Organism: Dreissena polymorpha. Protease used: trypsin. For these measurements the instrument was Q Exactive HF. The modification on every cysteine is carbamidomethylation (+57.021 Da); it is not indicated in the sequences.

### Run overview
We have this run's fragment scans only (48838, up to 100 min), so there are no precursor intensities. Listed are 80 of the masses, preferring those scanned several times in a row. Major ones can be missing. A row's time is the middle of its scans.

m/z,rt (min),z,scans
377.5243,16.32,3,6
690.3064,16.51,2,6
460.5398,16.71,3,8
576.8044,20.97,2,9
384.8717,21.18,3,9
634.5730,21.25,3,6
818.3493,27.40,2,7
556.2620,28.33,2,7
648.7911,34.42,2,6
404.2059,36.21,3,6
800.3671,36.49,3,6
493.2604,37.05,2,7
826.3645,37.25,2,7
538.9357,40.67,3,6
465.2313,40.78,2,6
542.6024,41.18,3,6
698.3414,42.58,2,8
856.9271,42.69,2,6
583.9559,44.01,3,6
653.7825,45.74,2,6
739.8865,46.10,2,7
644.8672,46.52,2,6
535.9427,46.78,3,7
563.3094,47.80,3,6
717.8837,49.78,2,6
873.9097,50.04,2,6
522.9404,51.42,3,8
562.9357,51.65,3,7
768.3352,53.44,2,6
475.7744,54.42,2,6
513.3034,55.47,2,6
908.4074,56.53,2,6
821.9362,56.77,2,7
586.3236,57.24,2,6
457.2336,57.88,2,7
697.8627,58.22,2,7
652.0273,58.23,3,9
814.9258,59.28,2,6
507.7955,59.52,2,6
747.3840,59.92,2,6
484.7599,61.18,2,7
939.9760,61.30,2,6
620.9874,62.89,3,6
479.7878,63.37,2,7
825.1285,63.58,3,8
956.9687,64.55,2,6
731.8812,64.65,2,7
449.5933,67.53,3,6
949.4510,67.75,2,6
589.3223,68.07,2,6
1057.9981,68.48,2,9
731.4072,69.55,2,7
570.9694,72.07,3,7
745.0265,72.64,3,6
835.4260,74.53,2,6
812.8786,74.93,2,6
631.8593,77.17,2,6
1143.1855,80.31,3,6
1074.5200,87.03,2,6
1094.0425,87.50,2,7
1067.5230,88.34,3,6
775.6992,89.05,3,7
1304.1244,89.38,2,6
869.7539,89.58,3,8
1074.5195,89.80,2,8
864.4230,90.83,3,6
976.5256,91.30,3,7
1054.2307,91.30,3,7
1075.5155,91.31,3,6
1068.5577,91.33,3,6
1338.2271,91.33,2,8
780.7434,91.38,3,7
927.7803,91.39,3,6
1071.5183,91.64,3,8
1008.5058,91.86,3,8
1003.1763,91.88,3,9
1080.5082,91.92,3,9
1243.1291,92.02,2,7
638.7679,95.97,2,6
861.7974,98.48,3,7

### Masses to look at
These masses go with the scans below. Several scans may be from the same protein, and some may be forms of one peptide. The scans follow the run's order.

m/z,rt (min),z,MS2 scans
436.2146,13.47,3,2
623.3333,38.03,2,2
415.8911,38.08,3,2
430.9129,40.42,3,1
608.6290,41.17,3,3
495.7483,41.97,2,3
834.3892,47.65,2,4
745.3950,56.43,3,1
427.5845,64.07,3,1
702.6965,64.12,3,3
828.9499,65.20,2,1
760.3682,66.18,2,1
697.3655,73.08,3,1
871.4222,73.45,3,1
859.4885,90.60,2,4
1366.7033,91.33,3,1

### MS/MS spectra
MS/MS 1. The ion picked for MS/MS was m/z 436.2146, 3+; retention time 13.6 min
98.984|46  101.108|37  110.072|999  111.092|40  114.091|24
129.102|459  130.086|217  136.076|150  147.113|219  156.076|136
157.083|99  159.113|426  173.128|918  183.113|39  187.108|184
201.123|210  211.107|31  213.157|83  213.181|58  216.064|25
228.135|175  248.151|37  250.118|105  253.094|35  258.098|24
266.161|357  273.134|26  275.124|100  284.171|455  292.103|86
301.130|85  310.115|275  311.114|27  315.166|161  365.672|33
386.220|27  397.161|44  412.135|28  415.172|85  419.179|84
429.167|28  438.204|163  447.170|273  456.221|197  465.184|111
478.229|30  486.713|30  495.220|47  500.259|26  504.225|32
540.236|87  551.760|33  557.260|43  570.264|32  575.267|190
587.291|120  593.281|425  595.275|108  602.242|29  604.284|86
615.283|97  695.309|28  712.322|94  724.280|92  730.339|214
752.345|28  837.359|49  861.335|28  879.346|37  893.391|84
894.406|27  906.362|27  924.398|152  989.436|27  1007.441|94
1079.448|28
Assignment: VSLNYHHGDHK
Confidence in the match: confident, 99%
Protein: Vitellogenin domain-containing protein (DPMN_192633, A0A9D4BFA6)
Ion assignments: 147.113 -> y1 | 284.171 -> y2 | 456.221 -> y4 | 593.281 -> y5 | 730.339 -> y6 | 365.672 -> y6++ | 893.391 -> y7 | 1007.441 -> y8 | 504.225 -> y8++ | 604.284 -> y10++ | 187.108 -> b2 | 129.102 -> y1-H2O | 130.086 -> y1-NH3 | 266.161 -> y2-H2O | 438.204 -> y4-H2O | 575.267 -> y5-H2O | 712.322 -> y6-H2O | 989.436 -> y8-H2O | 495.220 -> y8-H2O++ | 551.760 -> y9-H2O++ | 595.275 -> y10-H2O++ | 159.113 -> a2 | 173.128 -> internal SL-CO | 183.113 -> internal SL-H2O | 201.123 -> internal SL | 228.135 -> internal LN | 253.094 -> internal DH | 273.134 -> internal YH-CO | 275.124 -> internal HH | 301.130 -> internal YH | 310.115 -> internal HGD | 315.166 -> internal SLN | 415.172 -> internal NYH | 447.170 -> internal HHGD | 478.229 -> internal SLNY | 101.108 -> Imm-K | 110.072 -> Imm-H | 136.076 -> Imm-Y

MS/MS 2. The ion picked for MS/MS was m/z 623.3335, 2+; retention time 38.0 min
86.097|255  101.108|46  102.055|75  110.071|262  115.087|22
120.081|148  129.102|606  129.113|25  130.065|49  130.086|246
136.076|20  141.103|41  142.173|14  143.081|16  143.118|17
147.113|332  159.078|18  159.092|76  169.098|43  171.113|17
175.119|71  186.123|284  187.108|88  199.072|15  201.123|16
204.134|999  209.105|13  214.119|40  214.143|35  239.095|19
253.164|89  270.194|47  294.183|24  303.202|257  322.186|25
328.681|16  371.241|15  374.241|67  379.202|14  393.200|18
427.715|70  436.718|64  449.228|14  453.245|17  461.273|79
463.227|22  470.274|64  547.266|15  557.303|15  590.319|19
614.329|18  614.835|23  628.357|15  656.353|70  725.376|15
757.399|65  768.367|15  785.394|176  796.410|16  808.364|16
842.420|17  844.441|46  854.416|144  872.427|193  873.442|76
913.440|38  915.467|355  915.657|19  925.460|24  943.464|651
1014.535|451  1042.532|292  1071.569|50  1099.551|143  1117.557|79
Assignment: IREAWESAVGK
Confidence in the match: confident, 99%
Protein: Vitellogenin domain-containing protein (DPMN_192633, A0A9D4BFA6)
Ion assignments: 147.113 -> y1 | 204.134 -> y2 | 303.202 -> y3 | 374.241 -> y4 | 461.273 -> y5 | 590.319 -> y6 | 270.194 -> b2 | 470.274 -> b4 | 656.353 -> b5 | 328.681 -> b5++ | 785.394 -> b6 | 393.200 -> b6++ | 872.427 -> b7 | 436.718 -> b7++ | 943.464 -> b8 | 1042.532 -> b9 | 1099.551 -> b10 | 129.102 -> y1-H2O | 130.086 -> y1-NH3 | 186.123 -> y2-H2O | 187.108 -> y2-NH3 | 253.164 -> b2-NH3 | 453.245 -> b4-NH3 | 768.367 -> b6-NH3 | 854.416 -> b7-H2O | 427.715 -> b7-H2O++ | 925.460 -> b8-H2O | 463.227 -> b8-H2O++ | 371.241 -> a3 | 628.357 -> a5 | 757.399 -> a6 | 915.467 -> a8 | 1014.535 -> a9 | 614.329 -> p-H2O++ | 143.118 -> internal AV-CO | 159.078 -> internal SA | 171.113 -> internal AV | 86.097 -> Imm-L/I | 101.108 -> Imm-K | 102.055 -> Imm-E | 129.113 -> Imm-R | 159.092 -> Imm-W | 614.835 -> p-H2O++ M+1

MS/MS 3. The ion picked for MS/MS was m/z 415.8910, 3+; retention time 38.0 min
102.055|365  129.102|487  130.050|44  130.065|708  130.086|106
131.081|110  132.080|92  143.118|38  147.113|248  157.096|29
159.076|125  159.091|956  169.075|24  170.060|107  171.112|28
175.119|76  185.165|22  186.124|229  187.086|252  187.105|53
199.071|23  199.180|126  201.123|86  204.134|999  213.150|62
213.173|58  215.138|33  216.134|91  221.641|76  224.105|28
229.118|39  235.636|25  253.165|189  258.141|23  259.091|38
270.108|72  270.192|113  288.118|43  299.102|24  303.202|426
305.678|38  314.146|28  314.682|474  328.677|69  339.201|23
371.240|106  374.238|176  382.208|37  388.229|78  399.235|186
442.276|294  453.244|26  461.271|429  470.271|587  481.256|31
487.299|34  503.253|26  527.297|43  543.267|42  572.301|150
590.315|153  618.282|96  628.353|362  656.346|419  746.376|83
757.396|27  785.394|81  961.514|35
The same neutral mass as scan 2, at another charge and at about the same time. Shared peaks include scan 2's b5++, b6, y1, y2, y3, y4, y5 and y6.
Assignment: IREAWESAVGK
Confidence in the match: confident, 99%
Protein: Vitellogenin domain-containing protein (DPMN_192633, A0A9D4BFA6)
Ion assignments: 147.113 -> y1 | 204.134 -> y2 | 303.202 -> y3 | 374.238 -> y4 | 461.271 -> y5 | 590.315 -> y6 | 270.192 -> b2 | 399.235 -> b3 | 470.271 -> b4 | 235.636 -> b4++ | 656.346 -> b5 | 328.677 -> b5++ | 785.394 -> b6 | 129.102 -> y1-H2O | 130.086 -> y1-NH3 | 186.124 -> y2-H2O | 187.105 -> y2-NH3 | 572.301 -> y6-H2O | 253.165 -> b2-NH3 | 382.208 -> b3-NH3 | 453.244 -> b4-NH3 | 371.240 -> a3 | 442.276 -> a4 | 628.353 -> a5 | 757.396 -> a6 | 131.081 -> internal SA-CO | 143.118 -> internal AV-CO | 157.096 -> internal VG | 159.076 -> internal SA | 171.112 -> internal AV | 270.108 -> internal ESA-H2O | 288.118 -> internal ESA | 543.267 -> internal REAW | 102.055 -> Imm-E | 159.091 -> Imm-W

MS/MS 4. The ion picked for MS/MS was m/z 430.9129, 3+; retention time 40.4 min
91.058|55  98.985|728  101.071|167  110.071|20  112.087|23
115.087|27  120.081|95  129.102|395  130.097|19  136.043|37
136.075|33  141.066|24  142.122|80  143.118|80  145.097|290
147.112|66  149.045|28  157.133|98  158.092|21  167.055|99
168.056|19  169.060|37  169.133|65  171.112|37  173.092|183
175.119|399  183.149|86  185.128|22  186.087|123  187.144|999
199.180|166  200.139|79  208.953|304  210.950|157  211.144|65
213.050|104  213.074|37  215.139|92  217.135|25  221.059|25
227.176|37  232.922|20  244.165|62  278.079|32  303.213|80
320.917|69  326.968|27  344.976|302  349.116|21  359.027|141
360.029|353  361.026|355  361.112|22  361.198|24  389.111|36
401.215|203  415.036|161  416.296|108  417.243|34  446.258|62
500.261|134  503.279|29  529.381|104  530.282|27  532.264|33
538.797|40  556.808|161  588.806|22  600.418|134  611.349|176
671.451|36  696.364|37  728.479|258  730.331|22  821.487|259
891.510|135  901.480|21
Assignment: TIANM(+31.99)GAALIKR
Confidence in the match: fairly confident, 90%
Protein: Vitellogenin domain-containing protein (DPMN_192633, A0A9D4BFA6)
Ion assignments: 175.119 -> y1 | 303.213 -> y2 | 416.296 -> y3 | 529.381 -> y4 | 600.418 -> y5 | 671.451 -> y6 | 728.479 -> y7 | 891.510 -> y8 | 446.258 -> y8++ | 503.279 -> y9++ | 538.797 -> y10++ | 215.139 -> b2 | 158.092 -> y1-NH3 | 200.139 -> y3-NH3++ | 530.282 -> y10-NH3++ | 187.144 -> a2 | 349.116 -> internal ANM(+31.99) | 112.087 -> Imm-R-NH3

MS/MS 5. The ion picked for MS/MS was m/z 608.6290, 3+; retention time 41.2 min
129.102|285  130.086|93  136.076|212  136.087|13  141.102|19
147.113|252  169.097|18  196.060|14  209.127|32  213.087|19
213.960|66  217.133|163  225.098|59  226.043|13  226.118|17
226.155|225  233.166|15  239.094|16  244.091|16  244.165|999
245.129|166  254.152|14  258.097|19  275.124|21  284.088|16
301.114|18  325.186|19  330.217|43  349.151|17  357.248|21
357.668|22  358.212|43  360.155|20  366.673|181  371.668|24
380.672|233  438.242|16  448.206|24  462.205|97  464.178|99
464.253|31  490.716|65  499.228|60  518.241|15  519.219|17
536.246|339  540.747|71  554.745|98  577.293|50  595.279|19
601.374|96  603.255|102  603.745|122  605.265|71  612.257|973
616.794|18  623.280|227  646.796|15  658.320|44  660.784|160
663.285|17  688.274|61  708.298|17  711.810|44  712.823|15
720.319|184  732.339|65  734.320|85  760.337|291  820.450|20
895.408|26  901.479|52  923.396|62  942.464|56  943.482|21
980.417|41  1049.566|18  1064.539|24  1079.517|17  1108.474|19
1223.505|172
Assignment: RYTDSHYGQDPFIPK
Confidence in the match: confident, 99%
Protein: Vitellogenin domain-containing protein (DPMN_192633, A0A9D4BFA6)
Ion assignments: 147.113 -> y1 | 244.165 -> y2 | 357.248 -> y3 | 601.374 -> y5 | 901.479 -> y8 | 1064.539 -> y9 | 536.246 -> b4 | 623.280 -> b5 | 760.337 -> b6 | 380.672 -> b6++ | 923.396 -> b7 | 462.205 -> b7++ | 980.417 -> b8 | 490.716 -> b8++ | 1108.474 -> b9 | 554.745 -> b9++ | 1223.505 -> b10 | 612.257 -> b10++ | 660.784 -> b11++ | 734.320 -> b12++ | 129.102 -> y1-H2O | 130.086 -> y1-NH3 | 226.155 -> y2-H2O | 518.241 -> b4-H2O | 519.219 -> b4-NH3 | 605.265 -> b5-H2O | 371.668 -> b6-H2O++ | 603.255 -> b10-H2O++ | 603.745 -> b10-NH3++ | 732.339 -> a6 | 895.408 -> a7 | 213.087 -> internal DP | 217.133 -> internal PF-CO | 225.098 -> internal SH | 244.091 -> internal QD | 245.129 -> internal PF | 301.114 -> internal GQD | 349.151 -> internal YGQ | 358.212 -> internal PFI | 360.155 -> internal DPF | 464.178 -> internal YGQD | 136.076 -> Imm-Y

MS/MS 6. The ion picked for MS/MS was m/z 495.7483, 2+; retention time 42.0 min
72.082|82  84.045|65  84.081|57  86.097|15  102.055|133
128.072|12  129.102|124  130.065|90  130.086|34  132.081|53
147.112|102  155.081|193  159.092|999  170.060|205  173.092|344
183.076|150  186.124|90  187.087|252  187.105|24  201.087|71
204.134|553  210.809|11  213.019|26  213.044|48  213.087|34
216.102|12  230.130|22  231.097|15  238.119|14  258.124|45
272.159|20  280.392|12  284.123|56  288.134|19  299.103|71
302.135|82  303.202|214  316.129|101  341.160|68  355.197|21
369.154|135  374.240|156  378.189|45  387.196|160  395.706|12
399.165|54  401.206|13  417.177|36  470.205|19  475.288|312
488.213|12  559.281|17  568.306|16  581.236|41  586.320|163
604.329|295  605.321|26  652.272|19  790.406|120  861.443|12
Assignment: EAWE(+14.02)SAVGK
Confidence in the match: doubtful, 30%
Protein: Vitellogenin domain-containing protein (DPMN_192633, A0A9D4BFA6), if the peptide is right
Ion assignments: 147.112 -> y1 | 204.134 -> y2 | 303.202 -> y3 | 374.240 -> y4 | 604.329 -> y6 | 790.406 -> y7 | 395.706 -> y7++ | 861.443 -> y8 | 201.087 -> b2 | 129.102 -> y1-H2O | 130.086 -> y1-NH3 | 186.124 -> y2-H2O | 187.105 -> y2-NH3 | 586.320 -> y6-H2O | 387.196 -> y7-NH3++ | 183.076 -> b2-H2O | 369.154 -> b3-H2O | 102.055 -> a1 | 173.092 -> a2 | 213.087 -> internal E(+14.02)S-H2O | 230.130 -> internal AW-CO | 231.097 -> internal E(+14.02)S | 258.124 -> internal AW | 284.123 -> internal E(+14.02)SA-H2O | 302.135 -> internal E(+14.02)SA | 399.165 -> internal WE(+14.02)S-H2O | 417.177 -> internal WE(+14.02)S | 488.213 -> internal AWE(+14.02)S | 72.082 -> Imm-V | 84.045 -> Imm-E-H2O | 84.081 -> Imm-K-NH3 | 159.092 -> Imm-W

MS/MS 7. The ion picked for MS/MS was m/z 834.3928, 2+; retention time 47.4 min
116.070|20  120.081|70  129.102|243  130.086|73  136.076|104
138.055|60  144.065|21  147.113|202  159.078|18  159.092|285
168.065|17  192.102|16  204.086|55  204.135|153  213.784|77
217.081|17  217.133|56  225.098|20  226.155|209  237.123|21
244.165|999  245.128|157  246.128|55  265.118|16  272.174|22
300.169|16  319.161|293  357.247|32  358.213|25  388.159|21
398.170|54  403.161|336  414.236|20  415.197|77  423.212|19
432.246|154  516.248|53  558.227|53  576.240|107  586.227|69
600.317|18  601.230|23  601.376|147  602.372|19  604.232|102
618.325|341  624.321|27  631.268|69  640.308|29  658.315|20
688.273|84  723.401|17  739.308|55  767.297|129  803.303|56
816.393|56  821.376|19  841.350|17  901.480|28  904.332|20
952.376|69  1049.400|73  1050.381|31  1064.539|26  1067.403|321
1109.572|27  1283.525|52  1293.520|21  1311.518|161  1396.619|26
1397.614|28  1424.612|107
Against scan 5, this peptide measures about 156.09 Da lighter. Shared peaks include that scan's y1, y2, y3, y5, y8 and y9. Shifted by that mass: that scan's b6 to 604.232 (b5 here), b7 to 767.297 (b6 here), b9 to 952.376 (b8 here), b10 to 1067.403 (b9 here).
Assignment: YTDSHYGQDPFIPK
Confidence in the match: confident, 99%
Protein: Vitellogenin domain-containing protein (DPMN_192633, A0A9D4BFA6)
Ion assignments: 147.113 -> y1 | 244.165 -> y2 | 357.247 -> y3 | 601.376 -> y5 | 901.480 -> y8 | 1064.539 -> y9 | 265.118 -> b2 | 604.232 -> b5 | 767.297 -> b6 | 952.376 -> b8 | 1067.403 -> b9 | 1311.518 -> b11 | 1424.612 -> b12 | 129.102 -> y1-H2O | 130.086 -> y1-NH3 | 226.155 -> y2-H2O | 586.227 -> b5-H2O | 1049.400 -> b9-H2O | 1050.381 -> b9-NH3 | 1293.520 -> b11-H2O | 237.123 -> a2 | 576.240 -> a5 | 739.308 -> a6 | 1283.525 -> a11 | 1396.619 -> a12 | 217.081 -> internal TD | 217.133 -> internal PF-CO | 225.098 -> internal SH | 245.128 -> internal PF | 358.213 -> internal PFI | 388.159 -> internal SHY | 120.081 -> Imm-F | 136.076 -> Imm-Y | 1397.614 -> a12 M+1

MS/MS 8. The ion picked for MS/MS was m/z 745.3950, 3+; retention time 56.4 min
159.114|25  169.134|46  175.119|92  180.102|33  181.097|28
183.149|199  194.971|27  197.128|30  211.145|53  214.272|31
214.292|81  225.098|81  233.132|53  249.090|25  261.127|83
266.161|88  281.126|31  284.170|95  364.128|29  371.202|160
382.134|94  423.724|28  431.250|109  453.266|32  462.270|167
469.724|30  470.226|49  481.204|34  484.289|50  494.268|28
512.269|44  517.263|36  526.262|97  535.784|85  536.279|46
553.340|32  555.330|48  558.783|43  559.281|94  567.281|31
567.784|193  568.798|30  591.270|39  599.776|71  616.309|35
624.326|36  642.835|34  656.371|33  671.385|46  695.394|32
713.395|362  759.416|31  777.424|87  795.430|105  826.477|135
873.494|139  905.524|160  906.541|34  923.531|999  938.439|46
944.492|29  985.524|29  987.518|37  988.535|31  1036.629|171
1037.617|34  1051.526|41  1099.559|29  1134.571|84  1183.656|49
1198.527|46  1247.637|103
Assignment: KKGDFNTM(+15.99)LM(+15.99)LPLGTALSHK
Confidence in the match: confident, 99%
Protein: Vitellogenin domain-containing protein (DPMN_192633, A0A9D4BFA6)
Ion assignments: 284.170 -> y2 | 371.202 -> y3 | 484.289 -> y4 | 555.330 -> y5 | 656.371 -> y6 | 713.395 -> y7 | 826.477 -> y8 | 923.531 -> y9 | 462.270 -> y9++ | 1036.629 -> y10 | 1183.656 -> y11 | 938.439 -> b8 | 469.724 -> b8++ | 1051.526 -> b9 | 526.262 -> b9++ | 599.776 -> b10++ | 266.161 -> y2-H2O | 695.394 -> y7-H2O | 905.524 -> y9-H2O | 453.266 -> y9-H2O++ | 559.281 -> b5-NH3 | 517.263 -> b9-H2O++ | 591.270 -> b10-NH3++ | 183.149 -> internal LP-CO | 211.145 -> internal LP | 225.098 -> internal SH | 233.132 -> internal M(+15.99)L-CO | 249.090 -> internal TM(+15.99) | 261.127 -> internal M(+15.99)L

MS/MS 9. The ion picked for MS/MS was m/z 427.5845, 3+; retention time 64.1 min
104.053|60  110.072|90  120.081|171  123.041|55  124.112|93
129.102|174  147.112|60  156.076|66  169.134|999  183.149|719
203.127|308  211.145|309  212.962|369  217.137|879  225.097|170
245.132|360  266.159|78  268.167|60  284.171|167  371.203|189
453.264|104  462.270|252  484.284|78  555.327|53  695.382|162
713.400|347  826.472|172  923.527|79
Compared with scan 8, this peptide measures about 953.43 Da lighter. Shared peaks include that scan's y2, y3, y4, y5, y7, y8, y9 and y9++.
Assignment: LMLPLGTALSHK
Confidence in the match: confident, 99%
Protein: Vitellogenin domain-containing protein (DPMN_192633, A0A9D4BFA6)
Ion assignments: 147.112 -> y1 | 284.171 -> y2 | 371.203 -> y3 | 484.284 -> y4 | 555.327 -> y5 | 713.400 -> y7 | 826.472 -> y8 | 923.527 -> y9 | 462.270 -> y9++ | 245.132 -> b2 | 129.102 -> y1-H2O | 266.159 -> y2-H2O | 695.382 -> y7-H2O | 453.264 -> y9-H2O++ | 217.137 -> a2 | 183.149 -> internal LP-CO | 211.145 -> internal LP | 225.097 -> internal SH | 268.167 -> internal PLG | 104.053 -> Imm-M | 110.072 -> Imm-H

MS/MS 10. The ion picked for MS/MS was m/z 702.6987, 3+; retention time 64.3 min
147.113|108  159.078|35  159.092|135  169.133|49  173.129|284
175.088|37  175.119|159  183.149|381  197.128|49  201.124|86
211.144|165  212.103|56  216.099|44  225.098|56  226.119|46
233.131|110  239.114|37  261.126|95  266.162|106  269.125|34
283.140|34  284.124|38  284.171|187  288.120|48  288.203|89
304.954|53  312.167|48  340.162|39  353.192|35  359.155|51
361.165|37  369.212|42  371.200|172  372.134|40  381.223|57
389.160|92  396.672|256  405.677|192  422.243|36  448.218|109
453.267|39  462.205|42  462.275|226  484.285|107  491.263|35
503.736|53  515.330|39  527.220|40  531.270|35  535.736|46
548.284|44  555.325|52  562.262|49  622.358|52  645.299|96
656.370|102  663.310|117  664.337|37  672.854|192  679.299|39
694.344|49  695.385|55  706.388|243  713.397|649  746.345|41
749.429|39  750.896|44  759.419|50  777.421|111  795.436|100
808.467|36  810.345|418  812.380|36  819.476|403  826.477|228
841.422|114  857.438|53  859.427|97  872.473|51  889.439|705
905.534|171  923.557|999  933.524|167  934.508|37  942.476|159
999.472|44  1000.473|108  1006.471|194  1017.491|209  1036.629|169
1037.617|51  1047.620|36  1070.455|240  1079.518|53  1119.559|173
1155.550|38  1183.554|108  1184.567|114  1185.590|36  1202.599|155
Compared with scan 8, the neutral mass is about 128.09 Da lighter. The peaks in common include that scan's y2, y3, y4, y5, y6, y7, y8 and y9++. Moved by the same mass, divided by the ion's charge: that scan's b8 to 810.345 (b7 here), b8++ to 405.677 (b7++ here), b10++ to 535.736 (b9++ here).
Assignment: KGDFNTM(+15.99)LM(+15.99)LPLGTALSHK
Confidence in the match: confident, 99%
Protein: Vitellogenin domain-containing protein (DPMN_192633, A0A9D4BFA6)
Ion assignments: 147.113 -> y1 | 284.171 -> y2 | 371.200 -> y3 | 484.285 -> y4 | 555.325 -> y5 | 656.370 -> y6 | 713.397 -> y7 | 826.477 -> y8 | 462.275 -> y9++ | 448.218 -> b4 | 562.262 -> b5 | 663.310 -> b6 | 810.345 -> b7 | 405.677 -> b7++ | 1070.455 -> b9 | 535.736 -> b9++ | 1183.554 -> b10 | 266.162 -> y2-H2O | 353.192 -> y3-H2O | 695.385 -> y7-H2O | 808.467 -> y8-H2O | 453.267 -> y9-H2O++ | 283.140 -> b3-H2O | 284.124 -> b3-NH3 | 216.099 -> b4-NH3++ | 645.299 -> b6-H2O | 746.345 -> b7-CH4SO | 396.672 -> b7-H2O++ | 1006.471 -> b9-CH4SO | 527.220 -> b9-NH3++ | 859.427 -> b16-H2O++ | 1155.550 -> a10 | 369.212 -> internal PLGT | 1184.567 -> b10 M+1
Another precursor seems to contribute: ATDALNLPVTYAR (2+), giving 175.119 -> y1 | 288.120 -> b3 | 359.155 -> b4 | 706.388 -> y6 | 819.476 -> y7

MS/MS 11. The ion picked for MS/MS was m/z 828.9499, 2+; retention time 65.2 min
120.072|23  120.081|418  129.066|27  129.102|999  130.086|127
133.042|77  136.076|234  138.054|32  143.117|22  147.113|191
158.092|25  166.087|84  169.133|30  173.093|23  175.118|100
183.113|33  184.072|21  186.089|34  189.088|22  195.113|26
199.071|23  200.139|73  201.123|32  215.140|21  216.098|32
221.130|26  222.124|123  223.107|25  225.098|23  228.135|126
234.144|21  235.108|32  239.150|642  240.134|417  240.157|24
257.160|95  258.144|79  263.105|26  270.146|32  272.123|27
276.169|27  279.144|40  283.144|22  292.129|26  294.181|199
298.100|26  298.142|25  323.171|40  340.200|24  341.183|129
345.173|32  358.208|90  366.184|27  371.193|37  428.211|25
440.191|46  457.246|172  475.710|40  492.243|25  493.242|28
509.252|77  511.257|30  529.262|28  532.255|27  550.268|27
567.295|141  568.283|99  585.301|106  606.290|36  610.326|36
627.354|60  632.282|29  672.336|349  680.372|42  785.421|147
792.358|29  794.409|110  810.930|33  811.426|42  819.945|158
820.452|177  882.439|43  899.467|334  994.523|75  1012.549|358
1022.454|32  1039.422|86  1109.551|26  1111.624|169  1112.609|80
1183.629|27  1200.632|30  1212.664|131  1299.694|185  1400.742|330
Assignment: QKTSTVINLSQYFK
Confidence in the match: confident, 99%
Protein: Vitellogenin domain-containing protein (DPMN_192633, A0A9D4BFA6)
Ion assignments: 147.113 -> y1 | 294.181 -> y2 | 457.246 -> y3 | 585.301 -> y4 | 672.336 -> y5 | 785.421 -> y6 | 899.467 -> y7 | 1012.549 -> y8 | 1111.624 -> y9 | 1212.664 -> y10 | 1299.694 -> y11 | 1400.742 -> y12 | 257.160 -> b2 | 358.208 -> b3 | 129.102 -> y1-H2O | 130.086 -> y1-NH3 | 276.169 -> y2-H2O | 567.295 -> y4-H2O | 568.283 -> y4-NH3 | 882.439 -> y7-NH3 | 994.523 -> y8-H2O | 239.150 -> b2-H2O | 240.134 -> b2-NH3 | 340.200 -> b3-H2O | 341.183 -> b3-NH3 | 428.211 -> b4-NH3 | 529.262 -> b5-NH3 | 627.354 -> b6-H2O | 1183.629 -> b11-NH3 | 819.945 -> p-H2O++ | 183.113 -> internal TV-H2O | 189.088 -> internal TS | 200.139 -> internal IN-CO | 201.123 -> internal TV | 216.098 -> internal SQ | 228.135 -> internal IN | 292.129 -> internal QY | 492.243 -> internal LSQY | 120.081 -> Imm-F | 136.076 -> Imm-Y | 820.452 -> p-H2O++ M+1

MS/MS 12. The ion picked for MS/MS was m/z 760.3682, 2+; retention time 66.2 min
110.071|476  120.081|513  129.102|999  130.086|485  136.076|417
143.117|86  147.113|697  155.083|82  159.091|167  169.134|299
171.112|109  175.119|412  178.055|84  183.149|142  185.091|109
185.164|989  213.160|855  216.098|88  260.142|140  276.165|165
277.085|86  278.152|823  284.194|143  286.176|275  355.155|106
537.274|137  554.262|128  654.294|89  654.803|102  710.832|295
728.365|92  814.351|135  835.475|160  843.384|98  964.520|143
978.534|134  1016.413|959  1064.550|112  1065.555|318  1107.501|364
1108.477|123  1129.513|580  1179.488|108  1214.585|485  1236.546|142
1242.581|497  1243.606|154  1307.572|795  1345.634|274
Assignment: VLAETYDSDLIMK with a sodium ion in place of a proton (+21.982 Da); the site is not settled
Confidence in the match: fairly confident, 90%
Protein: Vitellogenin domain-containing protein (DPMN_192633, A0A9D4BFA6)
Ion assignments: 147.113 -> y1 | 278.152 -> y2 | 728.365 -> y6 | 843.384 -> y7 | 1107.501 -> y9 | 554.262 -> y9++ | 1236.546 -> y10 | 1307.572 -> y11 | 654.294 -> y11++ | 710.832 -> y12++ | 213.160 -> b2 | 284.194 -> b3 | 1016.413 -> b9 | 1129.513 -> b10 | 1242.581 -> b11 | 129.102 -> y1-H2O | 130.086 -> y1-NH3 | 260.142 -> y2-H2O | 185.164 -> a2 | 1214.585 -> a11 | 136.076 -> Imm-Y

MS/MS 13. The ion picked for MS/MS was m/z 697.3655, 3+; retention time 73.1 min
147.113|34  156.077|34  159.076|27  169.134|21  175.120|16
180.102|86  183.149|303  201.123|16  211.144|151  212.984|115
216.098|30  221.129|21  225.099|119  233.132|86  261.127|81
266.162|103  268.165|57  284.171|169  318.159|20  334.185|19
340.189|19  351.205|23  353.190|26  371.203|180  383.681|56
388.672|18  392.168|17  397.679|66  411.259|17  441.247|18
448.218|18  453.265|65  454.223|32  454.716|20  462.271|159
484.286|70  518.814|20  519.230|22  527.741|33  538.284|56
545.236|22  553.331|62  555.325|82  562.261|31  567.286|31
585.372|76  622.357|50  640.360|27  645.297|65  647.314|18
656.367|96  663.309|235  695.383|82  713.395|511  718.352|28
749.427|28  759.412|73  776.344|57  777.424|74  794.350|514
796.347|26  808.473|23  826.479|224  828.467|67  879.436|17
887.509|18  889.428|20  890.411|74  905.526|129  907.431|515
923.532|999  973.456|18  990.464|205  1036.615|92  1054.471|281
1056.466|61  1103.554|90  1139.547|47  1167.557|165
Relative to scan 10, the neutral mass is about 16.00 Da lighter. Recurring here: scan 10's y2, y3, y4, y5, y6, y7, y8 and y9++. Moved by the same mass, divided by the ion's charge: scan 10's b7 to 794.350, b7++ to 397.679, b9 to 1054.471, b9++ to 527.741, b10 to 1167.557.
Assignment: KGDFNTMLM(+15.99)LPLGTALSHK
Confidence in the match: confident, 99%
Protein: Vitellogenin domain-containing protein (DPMN_192633, A0A9D4BFA6)
Ion assignments: 147.113 -> y1 | 284.171 -> y2 | 371.203 -> y3 | 484.286 -> y4 | 555.325 -> y5 | 656.367 -> y6 | 713.395 -> y7 | 826.479 -> y8 | 923.532 -> y9 | 462.271 -> y9++ | 1036.615 -> y10 | 518.814 -> y10++ | 448.218 -> b4 | 562.261 -> b5 | 663.309 -> b6 | 794.350 -> b7 | 397.679 -> b7++ | 907.431 -> b8 | 454.223 -> b8++ | 1054.471 -> b9 | 527.741 -> b9++ | 1167.557 -> b10 | 266.162 -> y2-H2O | 353.190 -> y3-H2O | 695.383 -> y7-H2O | 808.473 -> y8-H2O | 905.526 -> y9-H2O | 453.265 -> y9-H2O++ | 640.360 -> y12-NH3++ | 216.098 -> b4-NH3++ | 545.236 -> b5-NH3 | 645.297 -> b6-H2O | 776.344 -> b7-H2O | 388.672 -> b7-H2O++ | 889.428 -> b8-H2O | 890.411 -> b8-NH3 | 519.230 -> b9-NH3++ | 1103.554 -> b10-CH4SO | 879.436 -> a8 | 159.076 -> internal GT | 183.149 -> internal LP-CO | 201.123 -> internal LS | 211.144 -> internal LP | 225.099 -> internal SH | 233.132 -> internal LM(+15.99)-CO | 261.127 -> internal LM(+15.99) | 268.165 -> internal PLG | 392.168 -> internal MLM(+15.99) | 553.331 -> internal PLGTAL

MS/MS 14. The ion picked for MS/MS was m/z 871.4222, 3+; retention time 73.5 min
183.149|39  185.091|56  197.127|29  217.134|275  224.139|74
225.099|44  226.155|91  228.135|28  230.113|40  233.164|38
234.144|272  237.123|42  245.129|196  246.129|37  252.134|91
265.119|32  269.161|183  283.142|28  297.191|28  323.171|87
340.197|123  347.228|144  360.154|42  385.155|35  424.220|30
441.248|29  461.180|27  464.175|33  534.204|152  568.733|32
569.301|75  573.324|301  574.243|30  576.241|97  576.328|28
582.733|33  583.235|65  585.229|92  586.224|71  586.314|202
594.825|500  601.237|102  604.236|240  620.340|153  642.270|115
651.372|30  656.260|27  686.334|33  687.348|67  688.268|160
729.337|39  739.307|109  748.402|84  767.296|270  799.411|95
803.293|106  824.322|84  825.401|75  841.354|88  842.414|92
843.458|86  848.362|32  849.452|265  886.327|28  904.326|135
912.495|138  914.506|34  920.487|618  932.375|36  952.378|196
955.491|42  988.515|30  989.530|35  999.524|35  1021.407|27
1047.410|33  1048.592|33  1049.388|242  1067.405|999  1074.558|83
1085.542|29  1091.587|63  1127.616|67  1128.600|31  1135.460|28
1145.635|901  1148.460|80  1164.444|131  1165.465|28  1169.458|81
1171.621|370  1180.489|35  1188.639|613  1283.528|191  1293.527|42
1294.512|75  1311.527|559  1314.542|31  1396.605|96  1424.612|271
Relative to scan 7, the neutral mass is about 944.47 Da heavier. Shared peaks include scan 7's b2, b5, b6, b8, b9, b11 and b12. Shifted by that mass: that scan's y1 to 1091.587 (y9 here), y2 to 1188.639 (y10 here).
Assignment: YTDSHYGQDPFIPK(+43.01)ATQCLLSK
Confidence in the match: fairly confident, 90%
Protein: Vitellogenin domain-containing protein (DPMN_192633, A0A9D4BFA6)
Ion assignments: 234.144 -> y2 | 347.228 -> y3 | 620.340 -> y5 | 748.402 -> y6 | 849.452 -> y7 | 920.487 -> y8 | 1091.587 -> y9 | 1188.639 -> y10 | 594.825 -> y10++ | 651.372 -> y11++ | 265.119 -> b2 | 604.236 -> b5 | 767.296 -> b6 | 824.322 -> b7 | 952.378 -> b8 | 1067.405 -> b9 | 534.204 -> b9++ | 582.733 -> b10++ | 1311.527 -> b11 | 1424.612 -> b12 | 1074.558 -> y9-NH3 | 1171.621 -> y10-NH3 | 586.314 -> y10-NH3++ | 586.224 -> b5-H2O | 1049.388 -> b9-H2O | 1293.527 -> b11-H2O | 1294.512 -> b11-NH3 | 237.123 -> a2 | 576.241 -> a5 | 739.307 -> a6 | 1283.528 -> a11 | 217.134 -> internal PF-CO | 225.099 -> internal SH | 230.113 -> internal TQ | 245.129 -> internal PF | 269.161 -> internal PK(+43.01) | 340.197 -> internal PK(+43.01)A | 360.154 -> internal DPF | 441.248 -> internal PK(+43.01)AT | 461.180 -> internal ATQC | 464.175 -> internal YGQD | 569.301 -> internal PK(+43.01)ATQ | 729.337 -> internal PK(+43.01)ATQC

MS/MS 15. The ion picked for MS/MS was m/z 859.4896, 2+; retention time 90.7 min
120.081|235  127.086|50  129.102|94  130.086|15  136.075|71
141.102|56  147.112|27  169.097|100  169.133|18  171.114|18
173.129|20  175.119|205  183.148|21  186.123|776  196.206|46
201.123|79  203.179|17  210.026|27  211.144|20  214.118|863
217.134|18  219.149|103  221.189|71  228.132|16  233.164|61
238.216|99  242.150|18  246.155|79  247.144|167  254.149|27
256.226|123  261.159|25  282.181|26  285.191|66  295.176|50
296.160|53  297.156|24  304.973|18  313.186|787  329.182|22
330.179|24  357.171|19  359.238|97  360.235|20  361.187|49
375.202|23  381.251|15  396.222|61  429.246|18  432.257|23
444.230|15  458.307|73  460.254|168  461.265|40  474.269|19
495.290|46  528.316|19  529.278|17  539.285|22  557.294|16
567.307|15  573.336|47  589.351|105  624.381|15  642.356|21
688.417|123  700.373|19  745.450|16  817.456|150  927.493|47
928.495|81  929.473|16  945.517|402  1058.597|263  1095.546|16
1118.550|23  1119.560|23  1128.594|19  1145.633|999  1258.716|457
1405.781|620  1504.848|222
Assignment: NVVFISIQEVMVLAR
Confidence in the match: confident, 99%
Protein: Vitellogenin domain-containing protein (DPMN_192633, A0A9D4BFA6)
Ion assignments: 175.119 -> y1 | 246.155 -> y2 | 359.238 -> y3 | 458.307 -> y4 | 589.351 -> y5 | 688.417 -> y6 | 817.456 -> y7 | 945.517 -> y8 | 1058.597 -> y9 | 1145.633 -> y10 | 1258.716 -> y11 | 1405.781 -> y12 | 1504.848 -> y13 | 214.118 -> b2 | 313.186 -> b3 | 460.254 -> b4 | 573.336 -> b5 | 928.495 -> y8-NH3 | 295.176 -> b3-H2O | 296.160 -> b3-NH3 | 642.356 -> b6-H2O | 186.123 -> a2 | 285.191 -> a3 | 432.257 -> a4 | 173.129 -> internal IS-CO | 201.123 -> internal IS | 219.149 -> internal VF-CO | 233.164 -> internal FI-CO | 242.150 -> internal IQ | 247.144 -> internal VF | 261.159 -> internal FI | 329.182 -> internal SIQ | 120.081 -> Imm-F

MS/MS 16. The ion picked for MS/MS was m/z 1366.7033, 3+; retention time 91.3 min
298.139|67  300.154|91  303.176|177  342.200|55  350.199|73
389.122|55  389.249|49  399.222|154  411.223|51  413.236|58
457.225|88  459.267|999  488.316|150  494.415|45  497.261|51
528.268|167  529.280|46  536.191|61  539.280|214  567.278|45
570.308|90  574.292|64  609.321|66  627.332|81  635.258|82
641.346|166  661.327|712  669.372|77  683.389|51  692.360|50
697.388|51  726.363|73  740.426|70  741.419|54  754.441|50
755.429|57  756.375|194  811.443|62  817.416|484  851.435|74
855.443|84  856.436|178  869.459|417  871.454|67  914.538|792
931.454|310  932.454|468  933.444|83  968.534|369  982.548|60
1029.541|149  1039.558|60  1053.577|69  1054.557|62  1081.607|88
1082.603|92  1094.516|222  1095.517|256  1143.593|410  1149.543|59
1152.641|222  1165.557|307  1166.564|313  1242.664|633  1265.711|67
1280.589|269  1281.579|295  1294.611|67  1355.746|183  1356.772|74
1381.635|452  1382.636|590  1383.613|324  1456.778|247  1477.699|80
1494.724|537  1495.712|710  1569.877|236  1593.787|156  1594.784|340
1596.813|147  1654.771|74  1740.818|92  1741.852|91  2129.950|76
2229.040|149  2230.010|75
Assignment: LM(+15.99)ESWGTETQYTPIPAEIQSTFLTIVNDPTLDVTLR selected as M+2
Confidence in the match: leaning, 75%
Other possibilities: LMESW(+15.99)GTETQYTPIPAEIQSTFLTIVNDPTLDVTLR selected as M+2 - doubtful, 10%
The site of the modification is ambiguous.
Protein: Vitellogenin domain-containing protein (DPMN_192633, A0A9D4BFA6), if the peptide is right
Ion assignments for the first candidate: 389.249 -> y3 | 488.316 -> y4 | 1143.593 -> y10 | 1242.664 -> y11 | 1355.746 -> y12 | 1569.877 -> y14 | 350.199 -> y6-NH3++ | 669.372 -> y12-H2O++

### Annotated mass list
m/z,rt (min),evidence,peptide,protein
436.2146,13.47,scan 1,VSLNYHHGDHK,Vitellogenin domain-containing protein (A0A9D4BFA6)
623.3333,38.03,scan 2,IREAWESAVGK,Vitellogenin domain-containing protein (A0A9D4BFA6)
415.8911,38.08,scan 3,IREAWESAVGK,Vitellogenin domain-containing protein (A0A9D4BFA6)
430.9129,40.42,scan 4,TIANM(+31.99)GAALIKR,Vitellogenin domain-containing protein (A0A9D4BFA6)
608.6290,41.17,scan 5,RYTDSHYGQDPFIPK,Vitellogenin domain-containing protein (A0A9D4BFA6)
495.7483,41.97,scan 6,EAWE(+14.02)SAVGK (only a guess),"Vitellogenin domain-containing protein (A0A9D4BFA6), if the peptide is right"
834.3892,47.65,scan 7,YTDSHYGQDPFIPK,Vitellogenin domain-containing protein (A0A9D4BFA6)
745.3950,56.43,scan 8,KKGDFNTM(+15.99)LM(+15.99)LPLGTALSHK,Vitellogenin domain-containing protein (A0A9D4BFA6)
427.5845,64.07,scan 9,LMLPLGTALSHK,Vitellogenin domain-containing protein (A0A9D4BFA6)
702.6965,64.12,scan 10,KGDFNTM(+15.99)LM(+15.99)LPLGTALSHK,Vitellogenin domain-containing protein (A0A9D4BFA6)
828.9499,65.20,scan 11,QKTSTVINLSQYFK,Vitellogenin domain-containing protein (A0A9D4BFA6)
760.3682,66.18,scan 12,"VLAETYDSDLIMK and a sodium ion in place of a proton (+21.982 Da), position not fixed by the fragments",Vitellogenin domain-containing protein (A0A9D4BFA6)
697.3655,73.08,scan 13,KGDFNTMLM(+15.99)LPLGTALSHK,Vitellogenin domain-containing protein (A0A9D4BFA6)
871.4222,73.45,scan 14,YTDSHYGQDPFIPK(+43.01)ATQCLLSK,Vitellogenin domain-containing protein (A0A9D4BFA6)
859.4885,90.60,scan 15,NVVFISIQEVMVLAR,Vitellogenin domain-containing protein (A0A9D4BFA6)
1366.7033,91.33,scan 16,LM(+15.99)ESWGTETQYTPIPAEIQSTFLTIVNDPTLDVTLR selected as M+2 (uncertain),"Vitellogenin domain-containing protein (A0A9D4BFA6), if the peptide is right"

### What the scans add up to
- Scans 1, 2, 3, 4, 5, 7, 8, 9, 10, 11, 12, 13, 14 and 15: 12 peptides of Vitellogenin domain-containing protein (DPMN_192633, A0A9D4BFA6). These scans cover residues 451-470, 517-550, 604-616, 652-662, 676-689, 718-728 and 819-833 of its 1555 residues. Scans 6 and 16 may belong here too.